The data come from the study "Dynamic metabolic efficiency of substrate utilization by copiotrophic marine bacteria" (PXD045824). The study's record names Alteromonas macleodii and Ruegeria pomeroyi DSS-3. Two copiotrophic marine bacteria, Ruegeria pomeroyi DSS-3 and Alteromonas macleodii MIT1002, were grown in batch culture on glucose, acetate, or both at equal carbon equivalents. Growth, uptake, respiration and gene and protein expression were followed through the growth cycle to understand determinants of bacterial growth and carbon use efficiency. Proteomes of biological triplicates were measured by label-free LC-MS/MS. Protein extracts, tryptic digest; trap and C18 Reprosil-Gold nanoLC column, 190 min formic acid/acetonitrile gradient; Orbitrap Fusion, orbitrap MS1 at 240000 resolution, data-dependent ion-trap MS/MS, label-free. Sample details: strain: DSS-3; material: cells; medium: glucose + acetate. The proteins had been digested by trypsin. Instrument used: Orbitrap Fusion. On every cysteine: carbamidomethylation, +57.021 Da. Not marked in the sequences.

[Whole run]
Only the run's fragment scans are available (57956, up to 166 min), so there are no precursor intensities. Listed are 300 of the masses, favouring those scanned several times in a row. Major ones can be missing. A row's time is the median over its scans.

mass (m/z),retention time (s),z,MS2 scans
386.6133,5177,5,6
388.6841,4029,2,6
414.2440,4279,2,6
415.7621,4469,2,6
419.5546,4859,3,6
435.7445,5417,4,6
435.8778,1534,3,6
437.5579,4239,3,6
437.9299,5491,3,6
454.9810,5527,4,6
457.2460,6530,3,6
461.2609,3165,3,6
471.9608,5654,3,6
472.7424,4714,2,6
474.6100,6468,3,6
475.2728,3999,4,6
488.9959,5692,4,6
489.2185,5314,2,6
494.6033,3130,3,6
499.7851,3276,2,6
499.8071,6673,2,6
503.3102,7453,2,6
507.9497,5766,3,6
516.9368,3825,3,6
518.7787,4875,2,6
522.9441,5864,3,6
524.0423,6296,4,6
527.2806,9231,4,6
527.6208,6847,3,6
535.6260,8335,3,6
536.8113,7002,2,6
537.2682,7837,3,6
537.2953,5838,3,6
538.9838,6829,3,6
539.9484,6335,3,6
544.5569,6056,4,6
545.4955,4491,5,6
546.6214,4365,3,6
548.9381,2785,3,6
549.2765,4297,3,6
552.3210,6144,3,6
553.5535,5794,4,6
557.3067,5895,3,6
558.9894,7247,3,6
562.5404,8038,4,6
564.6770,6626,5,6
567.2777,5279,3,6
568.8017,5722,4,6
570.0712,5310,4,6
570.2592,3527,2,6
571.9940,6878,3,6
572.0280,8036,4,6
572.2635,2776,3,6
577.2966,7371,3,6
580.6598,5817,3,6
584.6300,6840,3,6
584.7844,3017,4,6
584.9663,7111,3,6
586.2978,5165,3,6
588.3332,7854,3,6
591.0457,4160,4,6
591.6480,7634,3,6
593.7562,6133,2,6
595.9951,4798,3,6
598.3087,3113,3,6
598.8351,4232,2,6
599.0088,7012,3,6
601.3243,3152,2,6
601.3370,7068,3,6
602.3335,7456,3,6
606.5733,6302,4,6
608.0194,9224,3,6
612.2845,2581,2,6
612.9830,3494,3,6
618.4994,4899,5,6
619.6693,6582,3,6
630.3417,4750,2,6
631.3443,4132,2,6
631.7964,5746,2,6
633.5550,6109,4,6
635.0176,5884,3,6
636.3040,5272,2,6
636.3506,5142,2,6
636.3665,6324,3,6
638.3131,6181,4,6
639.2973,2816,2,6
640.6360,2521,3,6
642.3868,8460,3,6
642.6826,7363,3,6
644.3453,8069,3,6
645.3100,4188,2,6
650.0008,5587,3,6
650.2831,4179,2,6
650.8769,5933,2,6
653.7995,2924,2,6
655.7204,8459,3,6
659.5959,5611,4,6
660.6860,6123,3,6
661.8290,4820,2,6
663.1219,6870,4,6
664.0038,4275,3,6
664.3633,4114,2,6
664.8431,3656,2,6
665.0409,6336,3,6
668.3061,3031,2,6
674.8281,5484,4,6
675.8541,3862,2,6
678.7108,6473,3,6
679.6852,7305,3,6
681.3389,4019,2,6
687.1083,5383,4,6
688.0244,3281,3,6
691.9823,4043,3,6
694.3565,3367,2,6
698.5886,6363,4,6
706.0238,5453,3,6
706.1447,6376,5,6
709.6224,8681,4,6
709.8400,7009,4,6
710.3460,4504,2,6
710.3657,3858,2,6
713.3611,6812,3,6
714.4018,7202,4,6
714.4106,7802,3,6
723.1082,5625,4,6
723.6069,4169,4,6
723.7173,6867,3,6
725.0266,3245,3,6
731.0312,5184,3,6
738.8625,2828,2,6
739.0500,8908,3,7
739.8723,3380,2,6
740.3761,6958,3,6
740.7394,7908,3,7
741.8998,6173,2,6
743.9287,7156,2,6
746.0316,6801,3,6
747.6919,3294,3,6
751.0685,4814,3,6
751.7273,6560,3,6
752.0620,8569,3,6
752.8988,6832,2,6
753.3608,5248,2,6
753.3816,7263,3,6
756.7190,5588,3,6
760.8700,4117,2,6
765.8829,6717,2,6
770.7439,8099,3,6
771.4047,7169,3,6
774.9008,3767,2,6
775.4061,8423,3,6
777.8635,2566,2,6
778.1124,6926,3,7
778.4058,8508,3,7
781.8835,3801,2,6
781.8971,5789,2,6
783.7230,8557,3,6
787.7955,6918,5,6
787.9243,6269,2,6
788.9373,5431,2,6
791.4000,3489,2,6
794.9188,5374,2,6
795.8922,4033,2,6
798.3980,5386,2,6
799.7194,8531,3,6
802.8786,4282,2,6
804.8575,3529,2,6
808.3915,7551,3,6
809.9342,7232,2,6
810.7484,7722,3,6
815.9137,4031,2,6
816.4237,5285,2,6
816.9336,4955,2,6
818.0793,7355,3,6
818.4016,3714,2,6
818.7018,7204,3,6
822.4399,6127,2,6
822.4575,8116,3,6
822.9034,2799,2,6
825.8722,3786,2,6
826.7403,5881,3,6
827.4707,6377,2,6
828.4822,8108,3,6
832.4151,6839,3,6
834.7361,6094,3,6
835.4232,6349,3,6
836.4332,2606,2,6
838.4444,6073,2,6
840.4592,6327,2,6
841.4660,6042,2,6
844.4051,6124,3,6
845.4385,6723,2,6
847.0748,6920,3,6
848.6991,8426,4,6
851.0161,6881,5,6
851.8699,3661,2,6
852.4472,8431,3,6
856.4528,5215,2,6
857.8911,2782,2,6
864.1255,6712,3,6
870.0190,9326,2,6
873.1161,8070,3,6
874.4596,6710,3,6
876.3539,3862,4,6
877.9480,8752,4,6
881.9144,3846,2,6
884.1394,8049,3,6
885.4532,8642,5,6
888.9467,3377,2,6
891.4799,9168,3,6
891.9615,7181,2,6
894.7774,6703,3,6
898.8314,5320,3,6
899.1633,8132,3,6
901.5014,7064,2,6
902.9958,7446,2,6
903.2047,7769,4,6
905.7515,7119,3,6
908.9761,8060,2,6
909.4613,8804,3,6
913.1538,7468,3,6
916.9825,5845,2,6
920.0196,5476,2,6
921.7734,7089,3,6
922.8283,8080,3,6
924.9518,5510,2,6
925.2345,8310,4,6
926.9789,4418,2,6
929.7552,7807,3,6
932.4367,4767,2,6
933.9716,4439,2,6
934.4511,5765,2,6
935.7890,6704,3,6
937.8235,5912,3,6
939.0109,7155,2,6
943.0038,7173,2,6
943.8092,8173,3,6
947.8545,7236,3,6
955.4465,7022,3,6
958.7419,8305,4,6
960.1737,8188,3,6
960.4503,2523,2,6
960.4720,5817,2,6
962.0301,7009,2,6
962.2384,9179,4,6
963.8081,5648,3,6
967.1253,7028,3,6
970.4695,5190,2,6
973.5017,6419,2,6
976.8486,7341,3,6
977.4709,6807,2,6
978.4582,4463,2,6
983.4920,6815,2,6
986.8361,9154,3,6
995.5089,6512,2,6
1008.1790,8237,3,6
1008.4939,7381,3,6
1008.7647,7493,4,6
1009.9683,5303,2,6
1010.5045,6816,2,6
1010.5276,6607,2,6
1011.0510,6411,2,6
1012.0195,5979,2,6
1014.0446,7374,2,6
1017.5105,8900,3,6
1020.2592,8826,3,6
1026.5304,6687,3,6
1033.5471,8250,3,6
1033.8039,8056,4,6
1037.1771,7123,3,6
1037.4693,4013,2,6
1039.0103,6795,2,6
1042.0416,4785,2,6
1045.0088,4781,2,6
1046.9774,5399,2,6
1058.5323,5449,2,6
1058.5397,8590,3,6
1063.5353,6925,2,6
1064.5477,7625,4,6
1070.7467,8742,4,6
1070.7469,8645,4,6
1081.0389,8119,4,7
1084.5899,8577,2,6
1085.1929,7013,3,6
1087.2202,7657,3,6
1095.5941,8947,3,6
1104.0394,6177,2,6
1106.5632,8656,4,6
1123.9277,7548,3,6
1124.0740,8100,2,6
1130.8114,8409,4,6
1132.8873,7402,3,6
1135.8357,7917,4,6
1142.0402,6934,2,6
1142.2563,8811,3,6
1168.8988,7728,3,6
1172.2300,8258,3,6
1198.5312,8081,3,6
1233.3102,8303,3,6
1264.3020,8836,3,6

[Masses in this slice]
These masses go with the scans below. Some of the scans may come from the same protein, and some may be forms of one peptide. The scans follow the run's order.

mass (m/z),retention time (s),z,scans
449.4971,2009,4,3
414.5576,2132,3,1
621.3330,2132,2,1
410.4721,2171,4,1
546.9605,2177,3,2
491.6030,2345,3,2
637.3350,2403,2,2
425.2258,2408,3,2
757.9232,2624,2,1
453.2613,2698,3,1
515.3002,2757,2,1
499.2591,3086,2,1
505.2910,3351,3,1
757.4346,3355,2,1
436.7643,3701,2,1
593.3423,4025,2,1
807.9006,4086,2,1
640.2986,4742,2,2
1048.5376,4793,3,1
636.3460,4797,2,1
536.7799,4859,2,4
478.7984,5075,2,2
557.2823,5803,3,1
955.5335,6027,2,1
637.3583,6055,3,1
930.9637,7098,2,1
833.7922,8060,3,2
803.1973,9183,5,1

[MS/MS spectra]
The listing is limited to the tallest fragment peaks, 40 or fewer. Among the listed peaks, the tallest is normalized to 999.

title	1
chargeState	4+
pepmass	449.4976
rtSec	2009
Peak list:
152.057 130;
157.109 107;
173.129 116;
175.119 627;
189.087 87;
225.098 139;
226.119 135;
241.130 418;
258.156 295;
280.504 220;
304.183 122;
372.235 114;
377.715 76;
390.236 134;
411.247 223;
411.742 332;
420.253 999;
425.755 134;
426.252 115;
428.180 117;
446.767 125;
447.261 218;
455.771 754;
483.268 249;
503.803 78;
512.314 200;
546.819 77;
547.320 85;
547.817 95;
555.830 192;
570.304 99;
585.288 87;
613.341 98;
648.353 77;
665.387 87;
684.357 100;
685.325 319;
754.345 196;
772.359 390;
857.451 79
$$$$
Putative peptide: TRPQSDSLAPTRPGRR - almost certain
Source protein: ABC transporter, permease protein (SPO3815, Q5LLV6)
Fragment annotation: y1-H2O (157.109); y1 (175.119); internal PQ (226.119); b2-NH3 (241.130); b2 (258.156); y7³⁺ (280.504); y8³⁺ (304.183); y7-H2O²⁺ (411.247); y7-NH3²⁺ (411.742); y7²⁺ (420.253); internal PQSD (428.180); y8-H2O²⁺ (446.767); y8-NH3²⁺ (447.261); y8²⁺ (455.771); b4 (483.268); y9-NH3²⁺ (503.803); y9²⁺ (512.314); y10-H2O²⁺ (546.819); y10-NH3²⁺ (547.320); y10-NH3²⁺ iso1 (547.817); y10²⁺ (555.830); b5 (570.304); y11²⁺ (613.341); internal PTRPGR (665.387); b6 (685.325); b7-H2O (754.345); b7 (772.359)

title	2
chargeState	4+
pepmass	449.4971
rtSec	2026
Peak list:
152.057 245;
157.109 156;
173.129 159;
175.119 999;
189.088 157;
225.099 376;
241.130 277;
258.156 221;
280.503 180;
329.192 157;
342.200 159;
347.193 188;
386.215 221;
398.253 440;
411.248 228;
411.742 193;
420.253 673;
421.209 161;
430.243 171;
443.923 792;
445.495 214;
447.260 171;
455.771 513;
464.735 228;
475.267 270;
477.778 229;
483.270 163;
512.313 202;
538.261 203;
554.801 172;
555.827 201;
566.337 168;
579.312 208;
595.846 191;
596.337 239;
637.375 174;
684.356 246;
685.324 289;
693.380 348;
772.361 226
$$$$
The same precursor as scan 1 and at about the same time. Shared peaks include that scan's b6, b7, y1, y7²⁺, y7³⁺, y8²⁺, y9²⁺ and y10²⁺.
Putative peptide: TRPQSDSLAPTRPGRR - highly likely
Source protein: ABC transporter, permease protein (SPO3815, Q5LLV6)
Fragment annotation: y1-H2O (157.109); y1 (175.119); b2-NH3 (241.130); b2 (258.156); y7³⁺ (280.503); y7-H2O²⁺ (411.248); y7-NH3²⁺ (411.742); y7²⁺ (420.253); y8-NH3²⁺ (447.260); y8²⁺ (455.771); b4 (483.270); y9²⁺ (512.313); y10²⁺ (555.827); b6 (685.324); b7 (772.361)

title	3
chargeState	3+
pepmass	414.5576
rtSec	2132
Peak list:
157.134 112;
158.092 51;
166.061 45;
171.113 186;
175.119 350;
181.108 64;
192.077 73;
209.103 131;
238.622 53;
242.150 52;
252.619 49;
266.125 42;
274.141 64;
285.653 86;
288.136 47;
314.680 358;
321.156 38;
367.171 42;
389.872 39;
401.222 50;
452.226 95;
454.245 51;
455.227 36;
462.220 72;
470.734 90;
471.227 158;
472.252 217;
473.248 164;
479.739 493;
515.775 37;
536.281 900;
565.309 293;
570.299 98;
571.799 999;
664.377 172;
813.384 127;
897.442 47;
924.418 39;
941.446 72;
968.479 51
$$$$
Putative peptide: VAIQSDRPAER - almost certain
Source protein: ABC transporter, permease protein (SPO3815, Q5LLV6)
Fragment annotation: y1-NH3 (158.092); b2 (171.113); y1 (175.119); internal IQ (242.150); y5²⁺ (314.680); y4-H2O (454.245); y4-NH3 (455.227); y8-H2O²⁺ (470.734); y8-NH3²⁺ (471.227); y4 (472.252); y8²⁺ (479.739); y9²⁺ (536.281); y10²⁺ (571.799); y7-NH3 (813.384); y8-NH3 (941.446)
Another precursor seems to contribute: AHGATHVINYR, charge 3, m/z 413.55; its peaks: b2 (209.103); b3 (266.125); y3 (452.226); y4 (565.309); y5 (664.377)

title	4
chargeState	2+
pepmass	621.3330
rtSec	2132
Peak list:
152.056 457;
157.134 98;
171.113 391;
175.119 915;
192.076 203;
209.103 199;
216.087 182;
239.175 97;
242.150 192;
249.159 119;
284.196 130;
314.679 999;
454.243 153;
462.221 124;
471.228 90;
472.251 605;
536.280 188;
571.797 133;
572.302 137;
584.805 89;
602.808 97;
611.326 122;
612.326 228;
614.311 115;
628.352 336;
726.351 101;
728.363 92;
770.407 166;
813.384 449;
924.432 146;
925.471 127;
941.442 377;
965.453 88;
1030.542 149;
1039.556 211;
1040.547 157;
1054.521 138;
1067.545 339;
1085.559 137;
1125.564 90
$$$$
The same neutral mass as scan 3, in a different charge state and at about the same time. The peaks in common include scan 3's b2, y1, y4, y5²⁺, y9²⁺ and y10²⁺.
Putative peptide: VAIQSDRPAER - almost certain
Source protein: ABC transporter, permease protein (SPO3815, Q5LLV6)
Fragment annotation: b2 (171.113); y1 (175.119); internal IQ (242.150); b3 (284.196); y5²⁺ (314.679); y4-H2O (454.243); y8-NH3²⁺ (471.228); y4 (472.251); y9²⁺ (536.280); y10²⁺ (571.797); y10²⁺ iso1 (572.302); y5-NH3 (611.326); precursor-H2O²⁺ (612.326); b6 (614.311); y5 (628.352); y6-NH3 (726.351); b7 (770.407); y7-NH3 (813.384); y8-NH3 (941.442); a10 (1039.556); y9-NH3 (1054.521); b10 (1067.545); y10-NH3 (1125.564)

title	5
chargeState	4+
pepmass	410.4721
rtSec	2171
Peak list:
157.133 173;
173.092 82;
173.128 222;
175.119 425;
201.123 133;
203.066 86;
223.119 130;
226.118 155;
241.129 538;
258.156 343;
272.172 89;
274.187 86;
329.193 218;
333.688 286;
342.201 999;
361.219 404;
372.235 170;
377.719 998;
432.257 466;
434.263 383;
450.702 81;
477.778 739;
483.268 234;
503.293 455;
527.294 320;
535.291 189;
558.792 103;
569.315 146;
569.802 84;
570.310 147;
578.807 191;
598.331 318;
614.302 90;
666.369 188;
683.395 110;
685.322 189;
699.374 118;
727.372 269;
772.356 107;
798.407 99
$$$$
Against scan 2, the neutral mass is about 156.10 Da lighter. Shared peaks include scan 2's b2, b4, b6, b7 and y1. Shifted by that mass, divided by the ion's charge: scan 2's y7²⁺ to 342.201 (y6²⁺ here), y8²⁺ to 377.719 (y7²⁺ here), y9²⁺ to 434.263 (y8²⁺ here), y10²⁺ to 477.778 (y9²⁺ here).
Putative peptide: TRPQSDSLAPTRPGR - almost certain
Source protein: ABC transporter, permease protein (SPO3815, Q5LLV6)
Fragment annotation: internal SL-CO (173.128); y1 (175.119); internal SL (201.123); internal SD (203.066); internal PQ (226.118); b2-NH3 (241.129); b2 (258.156); y3 (329.193); y6-NH3²⁺ (333.688); y6²⁺ (342.201); y7²⁺ (377.719); y8²⁺ (434.263); y9²⁺ (477.778); b4 (483.268); y10²⁺ (535.291); y5-NH3 (569.315); y11-H2O²⁺ (569.802); y11²⁺ (578.807); y6-NH3 (666.369); y6 (683.395); b6 (685.322); b7 (772.356)

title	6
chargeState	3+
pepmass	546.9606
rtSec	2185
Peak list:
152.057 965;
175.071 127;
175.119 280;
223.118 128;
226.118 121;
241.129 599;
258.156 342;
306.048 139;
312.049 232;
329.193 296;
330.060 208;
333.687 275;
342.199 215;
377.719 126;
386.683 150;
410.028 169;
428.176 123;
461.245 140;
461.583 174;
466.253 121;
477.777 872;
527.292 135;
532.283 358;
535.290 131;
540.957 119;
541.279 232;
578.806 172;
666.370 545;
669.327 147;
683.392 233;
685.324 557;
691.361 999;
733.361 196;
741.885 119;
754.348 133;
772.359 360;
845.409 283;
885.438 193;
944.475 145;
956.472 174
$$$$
Same neutral mass as scan 5, at another charge and at about the same time. The peaks in common include that scan's y1, y3, y6, y6²⁺, y7²⁺, y9²⁺, y10²⁺ and y11²⁺.
Putative peptide: TRPQSDSLAPTRPGR - almost certain
Source protein: ABC transporter, permease protein (SPO3815, Q5LLV6)
Fragment annotation: y1 (175.119); internal PQ (226.118); b2-NH3 (241.129); b2 (258.156); y3 (329.193); y6-NH3²⁺ (333.687); y6²⁺ (342.199); y7²⁺ (377.719); b7²⁺ (386.683); internal PQSD (428.176); y13³⁺ (461.245); y13³⁺ iso1 (461.583); y9²⁺ (477.777); y10²⁺ (535.290); precursor-H2O³⁺ (540.957); precursor-NH3³⁺ (541.279); y11²⁺ (578.806); y6-NH3 (666.370); y6 (683.392); b6 (685.324); y13²⁺ (691.361); b7-H2O (754.348); b7 (772.359); b8 (885.438); b9 (956.472)

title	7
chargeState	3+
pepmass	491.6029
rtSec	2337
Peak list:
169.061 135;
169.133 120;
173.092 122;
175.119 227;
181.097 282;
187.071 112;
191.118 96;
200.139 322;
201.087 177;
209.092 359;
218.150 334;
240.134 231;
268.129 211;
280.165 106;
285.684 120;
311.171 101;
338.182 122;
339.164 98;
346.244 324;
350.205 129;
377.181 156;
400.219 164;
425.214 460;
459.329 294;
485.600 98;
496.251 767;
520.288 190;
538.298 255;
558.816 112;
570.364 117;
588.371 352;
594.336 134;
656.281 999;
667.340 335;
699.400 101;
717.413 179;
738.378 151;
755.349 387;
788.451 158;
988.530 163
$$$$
Putative peptide: EGVAKAEAEEIKAK - almost certain
Source protein: Large ribosomal subunit protein bL12 (rplL, Q5LMQ4)
Fragment annotation: b2-H2O (169.061); internal AE-CO (173.092); b2 (187.071); y2-H2O (200.139); internal AE (201.087); y2 (218.150); b3-H2O (268.129); y5-H2O²⁺ (285.684); b4-H2O (339.164); y3 (346.244); y6-H2O²⁺ (350.205); internal AKAE (400.219); y4 (459.329); precursor-H2O³⁺ (485.600); b6-H2O (538.298); y10²⁺ (558.816); y5-H2O (570.364); y5 (588.371); y11²⁺ (594.336); b7-H2O (667.340); y6-H2O (699.400); y6 (717.413); b8-H2O (738.378); y7 (788.451); y9 (988.530)
Another precursor seems to contribute: EPVCASYR, charge 2, m/z 491.23; its peaks: y1 (175.119); y2 (338.182); y3 (425.214); y4 (496.251); y5 (656.281); y6 (755.349)

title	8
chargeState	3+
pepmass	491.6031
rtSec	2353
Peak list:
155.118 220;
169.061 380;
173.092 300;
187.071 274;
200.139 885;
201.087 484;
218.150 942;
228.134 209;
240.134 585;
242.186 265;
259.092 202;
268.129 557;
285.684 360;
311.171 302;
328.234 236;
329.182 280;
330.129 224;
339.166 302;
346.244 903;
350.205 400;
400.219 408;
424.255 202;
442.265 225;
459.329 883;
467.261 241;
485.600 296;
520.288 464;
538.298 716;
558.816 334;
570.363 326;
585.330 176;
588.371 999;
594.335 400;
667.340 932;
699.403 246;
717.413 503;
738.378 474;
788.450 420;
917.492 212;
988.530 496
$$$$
Same precursor as scan 7 and at about the same time. The peaks in common include that scan's y3, y4, y5, y6, y7, y9, y10²⁺ and y11²⁺.
Putative peptide: EGVAKAEAEEIKAK - almost certain
Source protein: Large ribosomal subunit protein bL12 (rplL, Q5LMQ4)
Fragment annotation: b2-H2O (169.061); internal AE-CO (173.092); b2 (187.071); y2-H2O (200.139); internal AE (201.087); y2 (218.150); internal GVA (228.134); internal IK (242.186); internal EE (259.092); b3-H2O (268.129); y5-H2O²⁺ (285.684); internal KAE-H2O (311.171); y3-H2O (328.234); internal KAE (329.182); internal EAE (330.129); b4-H2O (339.166); y3 (346.244); y6-H2O²⁺ (350.205); internal AKAE (400.219); internal EIKA (442.265); y4 (459.329); b5-H2O (467.261); precursor-H2O³⁺ (485.600); b6-H2O (538.298); y10²⁺ (558.816); y5-H2O (570.363); y11-H2O²⁺ (585.330); y5 (588.371); y11²⁺ (594.335); b7-H2O (667.340); y6-H2O (699.403); y6 (717.413); b8-H2O (738.378); y7 (788.450); y8 (917.492); y9 (988.530)

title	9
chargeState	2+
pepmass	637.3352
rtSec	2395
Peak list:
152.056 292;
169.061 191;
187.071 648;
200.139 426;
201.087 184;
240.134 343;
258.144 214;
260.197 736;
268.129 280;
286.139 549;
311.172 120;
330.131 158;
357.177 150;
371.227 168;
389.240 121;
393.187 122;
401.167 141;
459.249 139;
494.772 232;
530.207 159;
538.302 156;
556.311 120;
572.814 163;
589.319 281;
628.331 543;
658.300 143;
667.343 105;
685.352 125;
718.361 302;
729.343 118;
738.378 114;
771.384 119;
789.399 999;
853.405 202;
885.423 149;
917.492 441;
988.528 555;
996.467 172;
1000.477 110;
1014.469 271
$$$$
Compared with scan 7, this peptide measures about 199.13 Da lighter. Recurring here: scan 7's b2. Moved by the same mass, divided by the ion's charge: that scan's y4 to 260.197 (y2 here), y5 to 389.240 (y3 here), y7 to 589.319 (y5 here), y9 to 789.399 (y7 here), y10²⁺ to 459.249 (y8²⁺ here).
Putative peptide: EGVAKAEAEEIK - almost certain
Source protein: Large ribosomal subunit protein bL12 (rplL, Q5LMQ4)
Fragment annotation: b2-H2O (169.061); b2 (187.071); internal AK (200.139); internal AE (201.087); a3 (258.144); y2 (260.197); b3-H2O (268.129); b3 (286.139); internal EAE (330.131); b4 (357.177); y3-H2O (371.227); y3 (389.240); internal AEAE (401.167); y8²⁺ (459.249); y9²⁺ (494.772); b6-H2O (538.302); b6 (556.311); y11²⁺ (572.814); y5 (589.319); precursor-H2O²⁺ (628.331); b7-H2O (667.343); b7 (685.352); y6 (718.361); b8-H2O (738.378); y7-H2O (771.384); y7 (789.399); b9 (885.423); y8 (917.492); y9 (988.528); b10-H2O (996.467); b10 (1014.469)

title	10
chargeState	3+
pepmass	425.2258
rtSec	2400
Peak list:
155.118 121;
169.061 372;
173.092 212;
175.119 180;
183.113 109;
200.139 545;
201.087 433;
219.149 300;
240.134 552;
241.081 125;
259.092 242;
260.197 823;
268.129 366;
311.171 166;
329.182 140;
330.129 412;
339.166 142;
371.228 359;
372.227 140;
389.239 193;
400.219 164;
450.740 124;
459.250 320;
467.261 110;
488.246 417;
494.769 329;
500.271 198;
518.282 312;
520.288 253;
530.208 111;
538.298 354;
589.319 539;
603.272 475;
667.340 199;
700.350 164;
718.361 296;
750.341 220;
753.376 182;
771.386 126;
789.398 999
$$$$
Same neutral mass as scan 9, at another charge and at about the same time. Shared peaks include that scan's y2, y3, y5, y6, y7, y8²⁺ and y9²⁺.
Putative peptide: EGVAKAEAEEIK - almost certain
Source protein: Large ribosomal subunit protein bL12 (rplL, Q5LMQ4)
Fragment annotation: b2-H2O (169.061); internal AE-CO (173.092); internal AK (200.139); internal AE (201.087); internal EE-H2O (241.081); internal EE (259.092); y2 (260.197); b3-H2O (268.129); internal KAE-H2O (311.171); internal KAE (329.182); internal EAE (330.129); b4-H2O (339.166); y3-H2O (371.228); y3 (389.239); internal AKAE (400.219); y8-NH3²⁺ (450.740); y8²⁺ (459.250); b5-H2O (467.261); y9²⁺ (494.769); y4-H2O (500.271); y4 (518.282); b6-H2O (538.298); y5 (589.319); b7-H2O (667.340); y6-H2O (700.350); y6 (718.361); y7-H2O (771.386); y7 (789.398)

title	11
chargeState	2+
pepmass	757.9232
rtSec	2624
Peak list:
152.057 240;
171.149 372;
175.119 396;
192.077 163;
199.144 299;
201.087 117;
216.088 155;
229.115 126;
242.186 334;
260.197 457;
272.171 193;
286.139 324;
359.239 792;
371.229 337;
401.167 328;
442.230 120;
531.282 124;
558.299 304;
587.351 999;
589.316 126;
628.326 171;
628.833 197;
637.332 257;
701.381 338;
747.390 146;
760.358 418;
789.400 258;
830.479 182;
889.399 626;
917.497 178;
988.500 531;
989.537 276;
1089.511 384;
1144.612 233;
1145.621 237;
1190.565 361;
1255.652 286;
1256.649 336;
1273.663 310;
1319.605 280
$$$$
Compared with scan 9, the neutral mass is about 241.18 Da heavier. Shared peaks include scan 9's y2, y5, y7 and y8. Moved by the same mass: that scan's b10 to 1255.652 (b12 here).
Putative peptide: IKEGVAKAEAEEIK - almost certain
Source protein: Large ribosomal subunit protein bL12 (rplL, Q5LMQ4)
Fragment annotation: b2 (242.186); y2 (260.197); internal EGV (286.139); b3 (371.229); internal AEAE (401.167); y5 (589.316); b12²⁺ (628.326); b12²⁺ iso1 (628.833); y12²⁺ (637.332); y13²⁺ (701.381); y7 (789.400); y8 (917.497); y11 (1144.612); y11 iso1 (1145.621); b12 (1255.652); y12-NH3 (1256.649); y12 (1273.663)

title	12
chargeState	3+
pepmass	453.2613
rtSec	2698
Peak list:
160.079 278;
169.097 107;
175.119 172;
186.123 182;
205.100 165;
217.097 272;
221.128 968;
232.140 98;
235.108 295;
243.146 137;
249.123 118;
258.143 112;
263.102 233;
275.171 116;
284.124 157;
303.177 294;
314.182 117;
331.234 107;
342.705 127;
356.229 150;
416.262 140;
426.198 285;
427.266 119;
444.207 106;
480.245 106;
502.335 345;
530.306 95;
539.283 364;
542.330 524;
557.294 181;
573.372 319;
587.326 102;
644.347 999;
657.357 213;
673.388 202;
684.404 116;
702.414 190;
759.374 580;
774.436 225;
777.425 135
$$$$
Putative peptide: EAKDLVEAGGKIK - highly likely
Source protein: Large ribosomal subunit protein bL12 (rplL, Q5LMQ4)
Fragment annotation: internal GGK (243.146); internal AGGK (314.182); y7-H2O²⁺ (342.705); internal GGKI (356.229); b4-H2O (426.198); b4 (444.207); y5 (502.335); b5-H2O (539.283); b5 (557.294); y6 (573.372); y7-H2O (684.404); y7 (702.414)
Another precursor seems to contribute: FDGGNIAGR, charge 2, m/z 453.72; its peaks: y1 (175.119); y2 (232.140); b2 (263.102); y3 (303.177); y4 (416.262); y5 (530.306); y6 (587.326); y7 (644.347); y8 (759.374)

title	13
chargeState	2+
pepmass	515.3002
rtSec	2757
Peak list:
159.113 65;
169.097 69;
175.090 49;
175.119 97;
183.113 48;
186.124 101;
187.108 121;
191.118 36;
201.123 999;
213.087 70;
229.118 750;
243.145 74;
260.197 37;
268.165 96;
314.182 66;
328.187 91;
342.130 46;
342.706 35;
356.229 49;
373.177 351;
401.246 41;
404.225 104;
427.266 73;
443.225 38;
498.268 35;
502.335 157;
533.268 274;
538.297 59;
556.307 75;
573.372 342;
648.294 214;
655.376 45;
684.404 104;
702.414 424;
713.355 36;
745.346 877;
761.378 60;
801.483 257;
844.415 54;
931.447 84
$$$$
Against scan 12, the neutral mass is about 328.18 Da lighter. The peaks in common include scan 12's y5, y6 and y7. Shifted by that mass: scan 12's b5 to 229.118 (b2 here).
Putative peptide: DLVEAGGKIK - almost certain
Source protein: Large ribosomal subunit protein bL12 (rplL, Q5LMQ4)
Fragment annotation: internal GK (186.124); a2 (201.123); b2 (229.118); internal GGK (243.145); y2 (260.197); internal AGGK (314.182); b3 (328.187); y7-H2O²⁺ (342.706); internal GGKI (356.229); y8²⁺ (401.246); y5 (502.335); y6 (573.372); y7-H2O (684.404); y7 (702.414); y8 (801.483)
Another precursor seems to contribute: VSVPDEASAR, charge 2, m/z 515.76; its peaks: y1 (175.119); b2 (187.108); y4 (404.225); y5 (533.268); y6 (648.294); y7 (745.346); y8 (844.415); y9 (931.447)

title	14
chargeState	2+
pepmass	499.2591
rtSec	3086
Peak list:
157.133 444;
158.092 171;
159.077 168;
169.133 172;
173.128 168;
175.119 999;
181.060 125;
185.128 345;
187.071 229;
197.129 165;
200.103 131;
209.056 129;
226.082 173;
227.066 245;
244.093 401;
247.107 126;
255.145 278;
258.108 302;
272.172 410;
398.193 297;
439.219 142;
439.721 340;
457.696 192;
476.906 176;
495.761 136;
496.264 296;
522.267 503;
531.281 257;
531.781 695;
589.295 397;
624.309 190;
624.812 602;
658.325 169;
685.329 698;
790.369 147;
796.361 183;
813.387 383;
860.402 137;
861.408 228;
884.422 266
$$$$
Putative peptide: LAQYSYPR - almost certain
Source protein: Acetyl-coenzyme A synthetase (acsA, Q5LPQ7)
Fragment annotation: a2 (157.133); y1-NH3 (158.092); y1 (175.119); b2 (185.128); internal AQ (200.103); y2-NH3 (255.145); y2 (272.172); y6-H2O²⁺ (398.193); y4 (522.267); y5 (685.329); y6-NH3 (796.361); y6 (813.387); y7 (884.422)

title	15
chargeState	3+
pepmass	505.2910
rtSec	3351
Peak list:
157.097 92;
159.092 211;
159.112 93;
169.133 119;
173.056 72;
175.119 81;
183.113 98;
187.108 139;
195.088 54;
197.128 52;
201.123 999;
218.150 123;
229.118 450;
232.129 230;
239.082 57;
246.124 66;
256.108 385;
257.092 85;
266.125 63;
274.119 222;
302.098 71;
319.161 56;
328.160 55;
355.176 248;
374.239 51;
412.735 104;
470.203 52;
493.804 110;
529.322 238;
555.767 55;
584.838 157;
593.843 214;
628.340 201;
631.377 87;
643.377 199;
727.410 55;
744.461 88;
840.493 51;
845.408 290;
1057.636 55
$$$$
Relative to scan 13, the neutral mass is about 484.27 Da heavier. Recurring here: scan 13's b2. Shifted by that mass, divided by the ion's charge: that scan's y2 to 744.461 (y7 here), y6 to 1057.636 (y11 here), y8²⁺ to 643.377 (y13²⁺ here).
Putative peptide: DLVEAGGKIKEGVAK - almost certain
Source protein: Large ribosomal subunit protein bL12 (rplL, Q5LMQ4)
Fragment annotation: internal GV (157.097); y3²⁺ (159.112); a2 (201.123); y2 (218.150); b2 (229.118); y4 (374.239); y10²⁺ (493.804); y11²⁺ (529.322); y12-H2O²⁺ (584.838); y12²⁺ (593.843); y6 (631.377); y13²⁺ (643.377); y7 (744.461); y11 (1057.636)

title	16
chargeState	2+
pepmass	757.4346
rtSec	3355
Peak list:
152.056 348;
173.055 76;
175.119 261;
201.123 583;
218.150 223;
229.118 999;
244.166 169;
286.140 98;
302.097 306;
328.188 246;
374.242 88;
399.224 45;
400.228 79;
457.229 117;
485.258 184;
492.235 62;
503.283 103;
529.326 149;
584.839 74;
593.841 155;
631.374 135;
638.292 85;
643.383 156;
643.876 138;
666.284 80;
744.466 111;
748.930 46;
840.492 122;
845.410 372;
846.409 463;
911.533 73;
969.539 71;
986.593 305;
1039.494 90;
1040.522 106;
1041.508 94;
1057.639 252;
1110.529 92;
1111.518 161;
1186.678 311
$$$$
The same neutral mass as scan 15, in a different charge state and at about the same time. Recurring here: scan 15's y2, y4, y6, y7, y11, y11²⁺, y12²⁺ and y13²⁺.
Putative peptide: DLVEAGGKIKEGVAK - almost certain
Source protein: Large ribosomal subunit protein bL12 (rplL, Q5LMQ4)
Fragment annotation: a2 (201.123); y2 (218.150); b2 (229.118); internal EGV (286.140); b3 (328.188); y4 (374.242); b4 (457.229); y5 (503.283); y11²⁺ (529.326); y12-H2O²⁺ (584.839); y12²⁺ (593.841); y6 (631.374); y13²⁺ (643.383); y7 (744.466); precursor-NH3²⁺ (748.930); y10 (986.593); y11 (1057.639); y12 (1186.678)

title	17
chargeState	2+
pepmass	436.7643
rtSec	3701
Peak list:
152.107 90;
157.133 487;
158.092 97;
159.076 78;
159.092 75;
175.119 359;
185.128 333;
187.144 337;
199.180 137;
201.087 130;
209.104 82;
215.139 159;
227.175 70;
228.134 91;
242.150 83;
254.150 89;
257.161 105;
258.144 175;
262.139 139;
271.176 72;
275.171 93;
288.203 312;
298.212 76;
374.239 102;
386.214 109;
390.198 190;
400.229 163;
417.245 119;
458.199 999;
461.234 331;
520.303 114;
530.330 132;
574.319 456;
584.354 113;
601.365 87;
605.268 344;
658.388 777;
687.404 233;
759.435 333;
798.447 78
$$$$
Putative peptide: LTGAIELR - almost certain
Source protein: ABC transporter, permease protein (SPO3815, Q5LLV6)
Fragment annotation: y1-NH3 (158.092); y1 (175.119); a2 (187.144); b2 (215.139); internal GAI (242.150); b3-H2O (254.150); y2-NH3 (271.176); y2 (288.203); y3 (417.245); y4 (530.330); y5 (601.365); y6 (658.388); y7 (759.435)
Another precursor seems to contribute: RGEDFMAEVQK, charge 3, m/z 437.21; its peaks: y2 (275.171); y3 (374.239); b4 (458.199); y5 (574.319); b5 (605.268)

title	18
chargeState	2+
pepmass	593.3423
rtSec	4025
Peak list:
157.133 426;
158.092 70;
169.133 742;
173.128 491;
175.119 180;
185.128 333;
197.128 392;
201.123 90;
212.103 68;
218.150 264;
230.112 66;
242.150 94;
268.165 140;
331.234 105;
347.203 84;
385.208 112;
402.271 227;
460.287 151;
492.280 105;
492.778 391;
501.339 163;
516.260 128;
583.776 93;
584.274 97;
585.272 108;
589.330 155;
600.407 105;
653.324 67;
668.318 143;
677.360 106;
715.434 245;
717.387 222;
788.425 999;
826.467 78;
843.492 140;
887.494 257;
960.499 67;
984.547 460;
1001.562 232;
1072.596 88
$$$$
Putative peptide: LAGTQDVVAIAK - highly likely
Source protein: Sulfur oxidation Y protein (soxY, Q5LUQ9)
Fragment annotation: a2 (157.133); b2 (185.128); y2-NH3 (201.123); internal TQ-H2O (212.103); y2 (218.150); internal TQ (230.112); b3 (242.150); y3 (331.234); internal DVVA (385.208); y4 (402.271); y10-H2O²⁺ (492.280); y5 (501.339); y6 (600.407); b7-NH3 (668.318); y7 (715.434); y8-NH3 (826.467); y8 (843.492); y10 (1001.562); y11 (1072.596)
Another precursor seems to contribute: SIPVAQEIATR, charge 2, m/z 592.83; its peaks: y1 (175.119); y3 (347.203); y4 (460.287); y5 (589.330); y6 (717.387); y7 (788.425); y8 (887.494); y9 (984.547)

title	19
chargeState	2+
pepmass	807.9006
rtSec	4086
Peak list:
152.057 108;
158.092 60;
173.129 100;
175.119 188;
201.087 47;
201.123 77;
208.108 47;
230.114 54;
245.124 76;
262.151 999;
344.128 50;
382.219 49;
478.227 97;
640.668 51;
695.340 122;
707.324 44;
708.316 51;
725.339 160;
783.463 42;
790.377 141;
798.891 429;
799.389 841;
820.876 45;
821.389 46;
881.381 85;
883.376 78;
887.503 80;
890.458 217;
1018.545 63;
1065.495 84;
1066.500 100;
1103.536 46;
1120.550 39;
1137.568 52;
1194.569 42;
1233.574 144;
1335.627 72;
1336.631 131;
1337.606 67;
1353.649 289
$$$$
Putative peptide: QPRPMDLVAETDSR - highly likely
Source protein: ABC transporter, permease protein (SPO3815, Q5LLV6)
Fragment annotation: y1-NH3 (158.092); y1 (175.119); internal AE (201.087); b2-H2O (208.108); y2-NH3 (245.124); y2 (262.151); internal PMD (344.128); b3 (382.219); y4 (478.227); y12²⁺ (695.340); b6-H2O (707.324); b6-NH3 (708.316); b6 (725.339); precursor-H2O²⁺ (798.891); precursor-NH3²⁺ (799.389); b7-NH3 (821.389); y8 (890.458); b10-NH3 (1120.550); b10 (1137.568); y11 (1233.574); b12-H2O (1335.627); b12-NH3 (1336.631); b12 (1353.649)

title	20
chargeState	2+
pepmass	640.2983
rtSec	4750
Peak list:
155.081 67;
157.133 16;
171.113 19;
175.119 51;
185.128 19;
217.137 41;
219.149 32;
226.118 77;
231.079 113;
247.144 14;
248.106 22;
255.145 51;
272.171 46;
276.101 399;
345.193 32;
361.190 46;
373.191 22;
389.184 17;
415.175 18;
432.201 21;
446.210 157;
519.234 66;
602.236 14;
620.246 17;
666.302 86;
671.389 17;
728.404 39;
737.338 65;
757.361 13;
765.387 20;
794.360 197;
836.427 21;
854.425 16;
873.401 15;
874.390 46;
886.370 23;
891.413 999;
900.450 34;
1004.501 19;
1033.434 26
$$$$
Putative peptide: SGMIPGAFSCPR - almost certain
Source protein: Rhodanese domain protein (SPO1432, Q5LTI2)
Fragment annotation: internal PG (155.081); y1 (175.119); internal PGA (226.118); a3 (248.106); y2-NH3 (255.145); y2 (272.171); b3 (276.101); a4 (361.190); b4 (389.184); y3-NH3 (415.175); y3 (432.201); y8²⁺ (446.210); y4 (519.234); internal PGAFSC (620.246); y5 (666.302); y6 (737.338); y7 (794.360); y8-H2O (873.401); y8-NH3 (874.390); y8 (891.413); y9 (1004.501)

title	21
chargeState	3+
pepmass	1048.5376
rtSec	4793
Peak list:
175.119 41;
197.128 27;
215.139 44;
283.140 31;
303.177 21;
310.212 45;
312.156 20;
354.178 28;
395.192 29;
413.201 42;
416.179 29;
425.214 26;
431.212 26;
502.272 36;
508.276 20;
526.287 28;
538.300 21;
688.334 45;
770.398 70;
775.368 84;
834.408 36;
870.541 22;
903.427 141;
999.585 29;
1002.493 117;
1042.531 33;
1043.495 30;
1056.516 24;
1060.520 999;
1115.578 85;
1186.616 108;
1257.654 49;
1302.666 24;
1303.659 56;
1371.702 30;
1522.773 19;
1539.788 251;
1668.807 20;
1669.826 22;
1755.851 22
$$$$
Putative peptide: unassigned

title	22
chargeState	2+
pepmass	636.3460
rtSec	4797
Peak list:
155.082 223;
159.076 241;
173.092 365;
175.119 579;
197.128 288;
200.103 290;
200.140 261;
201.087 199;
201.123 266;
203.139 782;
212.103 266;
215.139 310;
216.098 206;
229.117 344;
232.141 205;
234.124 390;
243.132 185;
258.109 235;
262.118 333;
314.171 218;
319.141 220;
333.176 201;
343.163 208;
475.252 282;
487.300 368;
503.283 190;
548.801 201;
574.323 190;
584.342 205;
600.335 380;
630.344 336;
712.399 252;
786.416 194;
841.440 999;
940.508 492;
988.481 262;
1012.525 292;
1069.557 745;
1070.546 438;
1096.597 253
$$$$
Putative peptide: AKLEAAGAEVELA - almost certain
Source protein: Large ribosomal subunit protein bL12 (rplL, Q5LMQ4)
Fragment annotation: internal AAG (200.103); b2 (200.140); y2 (203.139); internal GAE (258.109); y3-H2O (314.171); b6 (584.342); b8 (712.399); b9 (841.440); b10 (940.508); b11 (1069.557)

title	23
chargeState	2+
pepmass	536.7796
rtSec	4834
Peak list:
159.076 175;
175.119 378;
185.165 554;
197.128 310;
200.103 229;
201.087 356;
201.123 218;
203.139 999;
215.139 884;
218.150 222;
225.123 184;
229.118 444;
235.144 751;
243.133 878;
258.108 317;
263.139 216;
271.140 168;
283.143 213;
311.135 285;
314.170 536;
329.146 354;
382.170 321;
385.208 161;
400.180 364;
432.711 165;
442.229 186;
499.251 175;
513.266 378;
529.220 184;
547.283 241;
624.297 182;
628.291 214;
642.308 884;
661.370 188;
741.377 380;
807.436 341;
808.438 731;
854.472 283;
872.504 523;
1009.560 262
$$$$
Compared with scan 22, the neutral mass is about 199.13 Da lighter. Recurring here: scan 22's y2. Moved by the same mass: scan 22's b6 to 385.208 (b4 here), b8 to 513.266 (b6 here), b9 to 642.308 (b7 here), b10 to 741.377 (b8 here).
Putative peptide: LEAAGAEVELA - almost certain
Source protein: Large ribosomal subunit protein bL12 (rplL, Q5LMQ4)
Fragment annotation: internal AAG (200.103); y2 (203.139); a2 (215.139); b2-H2O (225.123); b2 (243.133); internal GAE (258.108); internal AAGA (271.140); b3 (314.170); internal EAAG (329.146); b4 (385.208); b5 (442.229); b6 (513.266); b7-H2O (624.297); b7 (642.308); b8 (741.377)

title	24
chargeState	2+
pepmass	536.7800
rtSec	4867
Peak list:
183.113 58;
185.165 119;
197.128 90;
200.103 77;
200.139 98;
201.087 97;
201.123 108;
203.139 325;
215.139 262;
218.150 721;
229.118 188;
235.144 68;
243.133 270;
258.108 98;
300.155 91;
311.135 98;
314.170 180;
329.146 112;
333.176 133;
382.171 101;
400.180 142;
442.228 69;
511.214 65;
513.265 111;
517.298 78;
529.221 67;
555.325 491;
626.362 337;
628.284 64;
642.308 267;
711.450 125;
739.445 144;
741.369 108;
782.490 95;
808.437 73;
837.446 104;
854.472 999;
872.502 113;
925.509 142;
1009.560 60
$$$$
Same precursor as scan 23. Recurring here: that scan's b2, b3, b5, b6, b7, b8 and y2.
Putative peptide: LEAAGAEVELA - almost certain
Source protein: Large ribosomal subunit protein bL12 (rplL, Q5LMQ4)
Fragment annotation: internal AAG (200.103); y2 (203.139); a2 (215.139); b2 (243.133); internal GAE (258.108); internal AEV (300.155); b3 (314.170); internal EAAG (329.146); b5 (442.228); b6 (513.265); b7 (642.308); b8 (741.369)
Another precursor seems to contribute: RGLLDALDAK, charge 2, m/z 536.31; its peaks: y2 (218.150); y3 (333.176); y5 (517.298); b5 (555.325); b6 (626.362); b7 (739.445); b8 (854.472); b9 (925.509)

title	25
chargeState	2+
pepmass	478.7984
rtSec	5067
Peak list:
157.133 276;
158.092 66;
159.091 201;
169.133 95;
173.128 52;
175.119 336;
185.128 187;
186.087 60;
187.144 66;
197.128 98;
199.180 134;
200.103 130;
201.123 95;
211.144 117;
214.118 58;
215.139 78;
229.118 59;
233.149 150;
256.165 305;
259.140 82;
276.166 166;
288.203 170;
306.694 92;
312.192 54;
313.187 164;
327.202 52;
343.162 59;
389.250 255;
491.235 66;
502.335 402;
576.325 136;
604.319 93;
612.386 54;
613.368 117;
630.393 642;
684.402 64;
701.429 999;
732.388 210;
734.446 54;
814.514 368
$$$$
Putative peptide: AALAQLLTR - almost certain
Source protein: ABC transporter, permease protein (SPO3815, Q5LLV6)
Fragment annotation: internal AL-CO (157.133); y1-NH3 (158.092); y1 (175.119); internal AL (185.128); internal LT-CO (187.144); internal LT-H2O (197.128); internal AQ (200.103); internal LT (215.139); b3 (256.165); y2-NH3 (259.140); y2 (276.166); y5-H2O²⁺ (306.694); internal LAQ (313.187); b4 (327.202); y3 (389.250); y4 (502.335); y5-H2O (612.386); y5-NH3 (613.368); y5 (630.393); y6-NH3 (684.402); y6 (701.429); y7 (814.514)

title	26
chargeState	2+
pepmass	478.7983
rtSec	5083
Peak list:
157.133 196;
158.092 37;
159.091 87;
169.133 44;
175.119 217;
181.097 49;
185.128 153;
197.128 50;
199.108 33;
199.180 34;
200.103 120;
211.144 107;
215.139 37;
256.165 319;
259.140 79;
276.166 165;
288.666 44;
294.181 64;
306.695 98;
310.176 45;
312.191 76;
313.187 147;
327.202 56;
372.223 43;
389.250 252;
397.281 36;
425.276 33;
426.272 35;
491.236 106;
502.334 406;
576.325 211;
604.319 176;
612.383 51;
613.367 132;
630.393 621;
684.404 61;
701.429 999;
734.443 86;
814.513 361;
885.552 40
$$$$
Same precursor as scan 25 and at about the same time. The peaks in common include scan 25's b4, y1, y2, y3, y4, y5, y6 and y7.
Putative peptide: AALAQLLTR - almost certain
Source protein: ABC transporter, permease protein (SPO3815, Q5LLV6)
Fragment annotation: internal AL-CO (157.133); y1-NH3 (158.092); y1 (175.119); internal AL (185.128); internal LT-H2O (197.128); internal AQ (200.103); internal LT (215.139); b3 (256.165); y2-NH3 (259.140); y2 (276.166); y5-H2O²⁺ (306.695); internal LAQ (313.187); b4 (327.202); y3-NH3 (372.223); y3 (389.250); internal LAQL (426.272); y4 (502.334); y5-H2O (612.383); y5-NH3 (613.367); y5 (630.393); y6-NH3 (684.404); y6 (701.429); y7 (814.513); y8 (885.552)

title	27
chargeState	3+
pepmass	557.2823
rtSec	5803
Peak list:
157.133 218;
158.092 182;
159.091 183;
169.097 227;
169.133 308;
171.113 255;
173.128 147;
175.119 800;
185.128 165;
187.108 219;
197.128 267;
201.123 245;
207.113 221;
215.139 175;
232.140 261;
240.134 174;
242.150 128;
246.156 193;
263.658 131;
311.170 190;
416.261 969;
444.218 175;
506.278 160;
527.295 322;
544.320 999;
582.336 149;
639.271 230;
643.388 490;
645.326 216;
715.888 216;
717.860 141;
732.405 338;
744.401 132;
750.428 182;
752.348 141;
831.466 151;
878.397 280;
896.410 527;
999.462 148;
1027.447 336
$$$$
Putative peptide: DITHGDLSGMVQGLAR - almost certain
Source protein: Acetyl-coenzyme A synthetase (acsA, Q5LPQ7)
Fragment annotation: internal LA-CO (157.133); y1-NH3 (158.092); internal GL (171.113); y1 (175.119); internal LA (185.128); internal IT-H2O (197.128); a2 (201.123); internal IT (215.139); internal GLA (242.150); y2 (246.156); y4 (416.261); y5-NH3 (527.295); y5 (544.320); b6 (639.271); y6 (643.388); b9-H2O (878.397); b9 (896.410); a10 (999.462); b10 (1027.447)

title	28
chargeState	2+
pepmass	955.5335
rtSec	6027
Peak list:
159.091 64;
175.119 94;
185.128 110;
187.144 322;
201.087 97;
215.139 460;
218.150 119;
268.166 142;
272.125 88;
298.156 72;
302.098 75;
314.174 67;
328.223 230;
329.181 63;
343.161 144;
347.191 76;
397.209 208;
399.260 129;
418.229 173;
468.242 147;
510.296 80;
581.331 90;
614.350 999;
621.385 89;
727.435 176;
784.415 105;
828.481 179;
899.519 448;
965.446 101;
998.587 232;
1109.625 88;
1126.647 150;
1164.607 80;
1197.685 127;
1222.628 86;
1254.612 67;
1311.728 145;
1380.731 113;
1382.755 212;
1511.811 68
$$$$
Putative peptide: TLLAEANAQVATLPVAEAK - almost certain
Source protein: Rhodanese domain protein (SPO1432, Q5LTI2)
Fragment annotation: internal LA (185.128); a2 (187.144); internal AE (201.087); b2 (215.139); y2 (218.150); internal PVA (268.166); internal AEA (272.125); b3 (328.223); y3-H2O (329.181); y3 (347.191); internal PVAE (397.209); b4 (399.260); y4 (418.229); internal PVAEA (468.242); b5-H2O (510.296); b6-H2O (581.331); y6 (614.350); y7 (727.435); b8 (784.415); y8 (828.481); y9 (899.519); y10 (998.587); y11-NH3 (1109.625); y11 (1126.647); y12 (1197.685); y13 (1311.728); y14 (1382.755); y15 (1511.811)

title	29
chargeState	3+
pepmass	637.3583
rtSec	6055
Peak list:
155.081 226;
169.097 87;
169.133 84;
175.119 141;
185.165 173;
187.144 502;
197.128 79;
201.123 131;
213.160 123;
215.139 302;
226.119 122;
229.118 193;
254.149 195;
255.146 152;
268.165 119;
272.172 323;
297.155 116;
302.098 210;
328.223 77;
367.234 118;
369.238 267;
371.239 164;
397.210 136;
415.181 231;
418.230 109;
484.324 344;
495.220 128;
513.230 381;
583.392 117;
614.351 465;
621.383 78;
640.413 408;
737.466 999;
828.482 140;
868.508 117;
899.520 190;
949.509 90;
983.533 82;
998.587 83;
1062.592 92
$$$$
The same neutral mass as scan 28, at another charge and at about the same time. The peaks in common include scan 28's b2, b3, y4, y6, y8, y9 and y10.
Putative peptide: TLLAEANAQVATLPVAEAK - highly likely
Source protein: Rhodanese domain protein (SPO1432, Q5LTI2)
Fragment annotation: a2 (187.144); b2-H2O (197.128); y2-NH3 (201.123); b2 (215.139); internal PVA (268.165); b3 (328.223); internal PVAE (397.210); y4 (418.230); y6 (614.351); y8 (828.482); y9 (899.520); y10 (998.587)
Another precursor seems to contribute: IDADLPAGATDMPGVIVPR, charge 3, m/z 636.67; its peaks: y1 (175.119); b2 (229.118); y2 (272.172); y3 (371.239); b4 (415.181); y4 (484.324); y5 (583.392); y6 (640.413); y7 (737.466); y8 (868.508); y9 (983.533)

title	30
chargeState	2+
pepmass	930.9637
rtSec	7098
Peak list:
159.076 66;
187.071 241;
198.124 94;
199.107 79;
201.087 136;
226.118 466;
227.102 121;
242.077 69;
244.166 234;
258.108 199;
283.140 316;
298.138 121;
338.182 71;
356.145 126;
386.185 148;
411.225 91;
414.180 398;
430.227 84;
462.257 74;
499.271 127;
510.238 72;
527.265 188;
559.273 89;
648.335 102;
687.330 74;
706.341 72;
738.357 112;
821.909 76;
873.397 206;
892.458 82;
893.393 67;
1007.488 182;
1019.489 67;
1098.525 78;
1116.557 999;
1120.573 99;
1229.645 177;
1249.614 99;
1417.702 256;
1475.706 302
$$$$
Putative peptide: FAPQGMIPAELFEGEPK - almost certain
Source protein: ABC transporter, permease protein (SPO3815, Q5LLV6)
Fragment annotation: y2 (244.166); internal PQG (283.140); internal PAE (298.138); internal IPAE (411.225); internal PQGM (414.180); y4 (430.227); internal PQGMI (527.265); y5 (559.273); y6 (706.341); y15²⁺ (821.909); y10 (1116.557); y11 (1229.645); y13 (1417.702)
Another precursor seems to contribute: GEAEPEEIDMLWDVTK, charge 2, m/z 931.43; its peaks: b2 (187.071); b3 (258.108); y4 (462.257); y5 (648.335); y7 (892.458); y8 (1007.488); y9 (1120.573); y10 (1249.614); y12 (1475.706)

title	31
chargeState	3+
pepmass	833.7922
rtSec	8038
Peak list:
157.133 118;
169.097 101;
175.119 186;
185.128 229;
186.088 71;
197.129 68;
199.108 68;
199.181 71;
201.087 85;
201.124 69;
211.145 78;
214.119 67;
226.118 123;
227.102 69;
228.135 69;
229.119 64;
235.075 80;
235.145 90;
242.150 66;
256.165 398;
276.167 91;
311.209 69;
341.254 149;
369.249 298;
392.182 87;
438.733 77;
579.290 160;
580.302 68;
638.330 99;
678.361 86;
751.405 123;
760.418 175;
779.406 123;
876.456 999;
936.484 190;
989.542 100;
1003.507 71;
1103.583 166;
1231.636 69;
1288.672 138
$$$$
Putative peptide: IAAIIYDLPAGLGGANLPTVFQER - almost certain
Source protein: ABC transporter, permease protein (SPO3815, Q5LLV6)
Fragment annotation: a2 (157.133); internal PA (169.097); y1 (175.119); b2 (185.128); internal AN (186.088); internal PT (199.108); internal TV (201.124); internal LP (211.145); internal PAG (226.118); internal NL (228.135); internal DL (229.119); internal AGL (242.150); b3 (256.165); a4 (341.254); b4 (369.249); internal IYD (392.182); y7²⁺ (438.733); y4 (579.290); y5 (678.361); b7 (760.418); y6 (779.406); y7 (876.456); y8 (989.542); y9 (1103.583); y11 (1231.636); y12 (1288.672)

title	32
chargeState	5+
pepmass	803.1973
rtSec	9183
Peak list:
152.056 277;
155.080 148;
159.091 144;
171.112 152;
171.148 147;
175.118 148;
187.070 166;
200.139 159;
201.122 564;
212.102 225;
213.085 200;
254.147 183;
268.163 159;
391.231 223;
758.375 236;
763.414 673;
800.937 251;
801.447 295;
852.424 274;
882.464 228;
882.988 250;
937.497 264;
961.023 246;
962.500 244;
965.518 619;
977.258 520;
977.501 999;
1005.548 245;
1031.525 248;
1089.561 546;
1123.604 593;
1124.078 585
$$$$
Putative peptide: none found

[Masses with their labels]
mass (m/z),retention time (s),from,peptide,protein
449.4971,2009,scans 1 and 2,TRPQSDSLAPTRPGRR,"ABC transporter, permease protein (Q5LLV6)"
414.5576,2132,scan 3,VAIQSDRPAER,"ABC transporter, permease protein (Q5LLV6)"
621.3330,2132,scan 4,VAIQSDRPAER,"ABC transporter, permease protein (Q5LLV6)"
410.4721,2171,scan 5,TRPQSDSLAPTRPGR,"ABC transporter, permease protein (Q5LLV6)"
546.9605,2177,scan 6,TRPQSDSLAPTRPGR,"ABC transporter, permease protein (Q5LLV6)"
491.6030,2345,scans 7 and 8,EGVAKAEAEEIKAK,rplL
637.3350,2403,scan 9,EGVAKAEAEEIK,rplL
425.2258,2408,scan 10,EGVAKAEAEEIK,rplL
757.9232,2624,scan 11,IKEGVAKAEAEEIK,rplL
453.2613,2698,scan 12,EAKDLVEAGGKIK,rplL
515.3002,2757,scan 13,DLVEAGGKIK,rplL
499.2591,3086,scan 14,LAQYSYPR,acsA
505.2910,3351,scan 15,DLVEAGGKIKEGVAK,rplL
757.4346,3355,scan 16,DLVEAGGKIKEGVAK,rplL
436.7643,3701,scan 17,LTGAIELR,"ABC transporter, permease protein (Q5LLV6)"
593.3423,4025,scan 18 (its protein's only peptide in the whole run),LAGTQDVVAIAK,soxY (rests on one peptide)
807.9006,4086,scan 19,QPRPMDLVAETDSR,"ABC transporter, permease protein (Q5LLV6)"
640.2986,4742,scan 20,SGMIPGAFSCPR,Rhodanese domain protein (Q5LTI2)
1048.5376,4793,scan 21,not assigned,-
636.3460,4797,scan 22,AKLEAAGAEVELA,rplL
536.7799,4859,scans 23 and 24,LEAAGAEVELA,rplL
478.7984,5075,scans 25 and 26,AALAQLLTR,"ABC transporter, permease protein (Q5LLV6)"
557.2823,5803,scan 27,DITHGDLSGMVQGLAR,acsA
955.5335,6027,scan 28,TLLAEANAQVATLPVAEAK,Rhodanese domain protein (Q5LTI2)
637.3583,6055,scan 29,TLLAEANAQVATLPVAEAK,Rhodanese domain protein (Q5LTI2)
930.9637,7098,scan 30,FAPQGMIPAELFEGEPK,"ABC transporter, permease protein (Q5LLV6)"
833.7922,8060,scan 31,IAAIIYDLPAGLGGANLPTVFQER,"ABC transporter, permease protein (Q5LLV6)"
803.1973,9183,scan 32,not assigned,-

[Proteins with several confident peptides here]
- Scans 1, 2, 3, 4, 5, 6, 17, 19, 25, 26, 30 and 31: 8 peptides of ABC transporter, permease protein (SPO3815, Q5LLV6). These scans cover residues 325-341, 346-353, 379-398, 450-465, 761-784 and 959-972 of its 1039 residues.
- Scans 7, 8, 9, 10, 11, 12, 13, 15, 16, 22, 23 and 24: 8 peptides of Large ribosomal subunit protein bL12 (rplL, Q5LMQ4). These scans cover residues 88-125 of its 125 residues.
- Scans 14 and 27: 2 peptides of Acetyl-coenzyme A synthetase (acsA, Q5LPQ7). These scans cover residues 48-63 and 470-477 of its 510 residues.
- Scans 20, 28 and 29: 2 peptides of Rhodanese domain protein (SPO1432, Q5LTI2). These scans cover residues 11-29 and 51-62 of its 132 residues.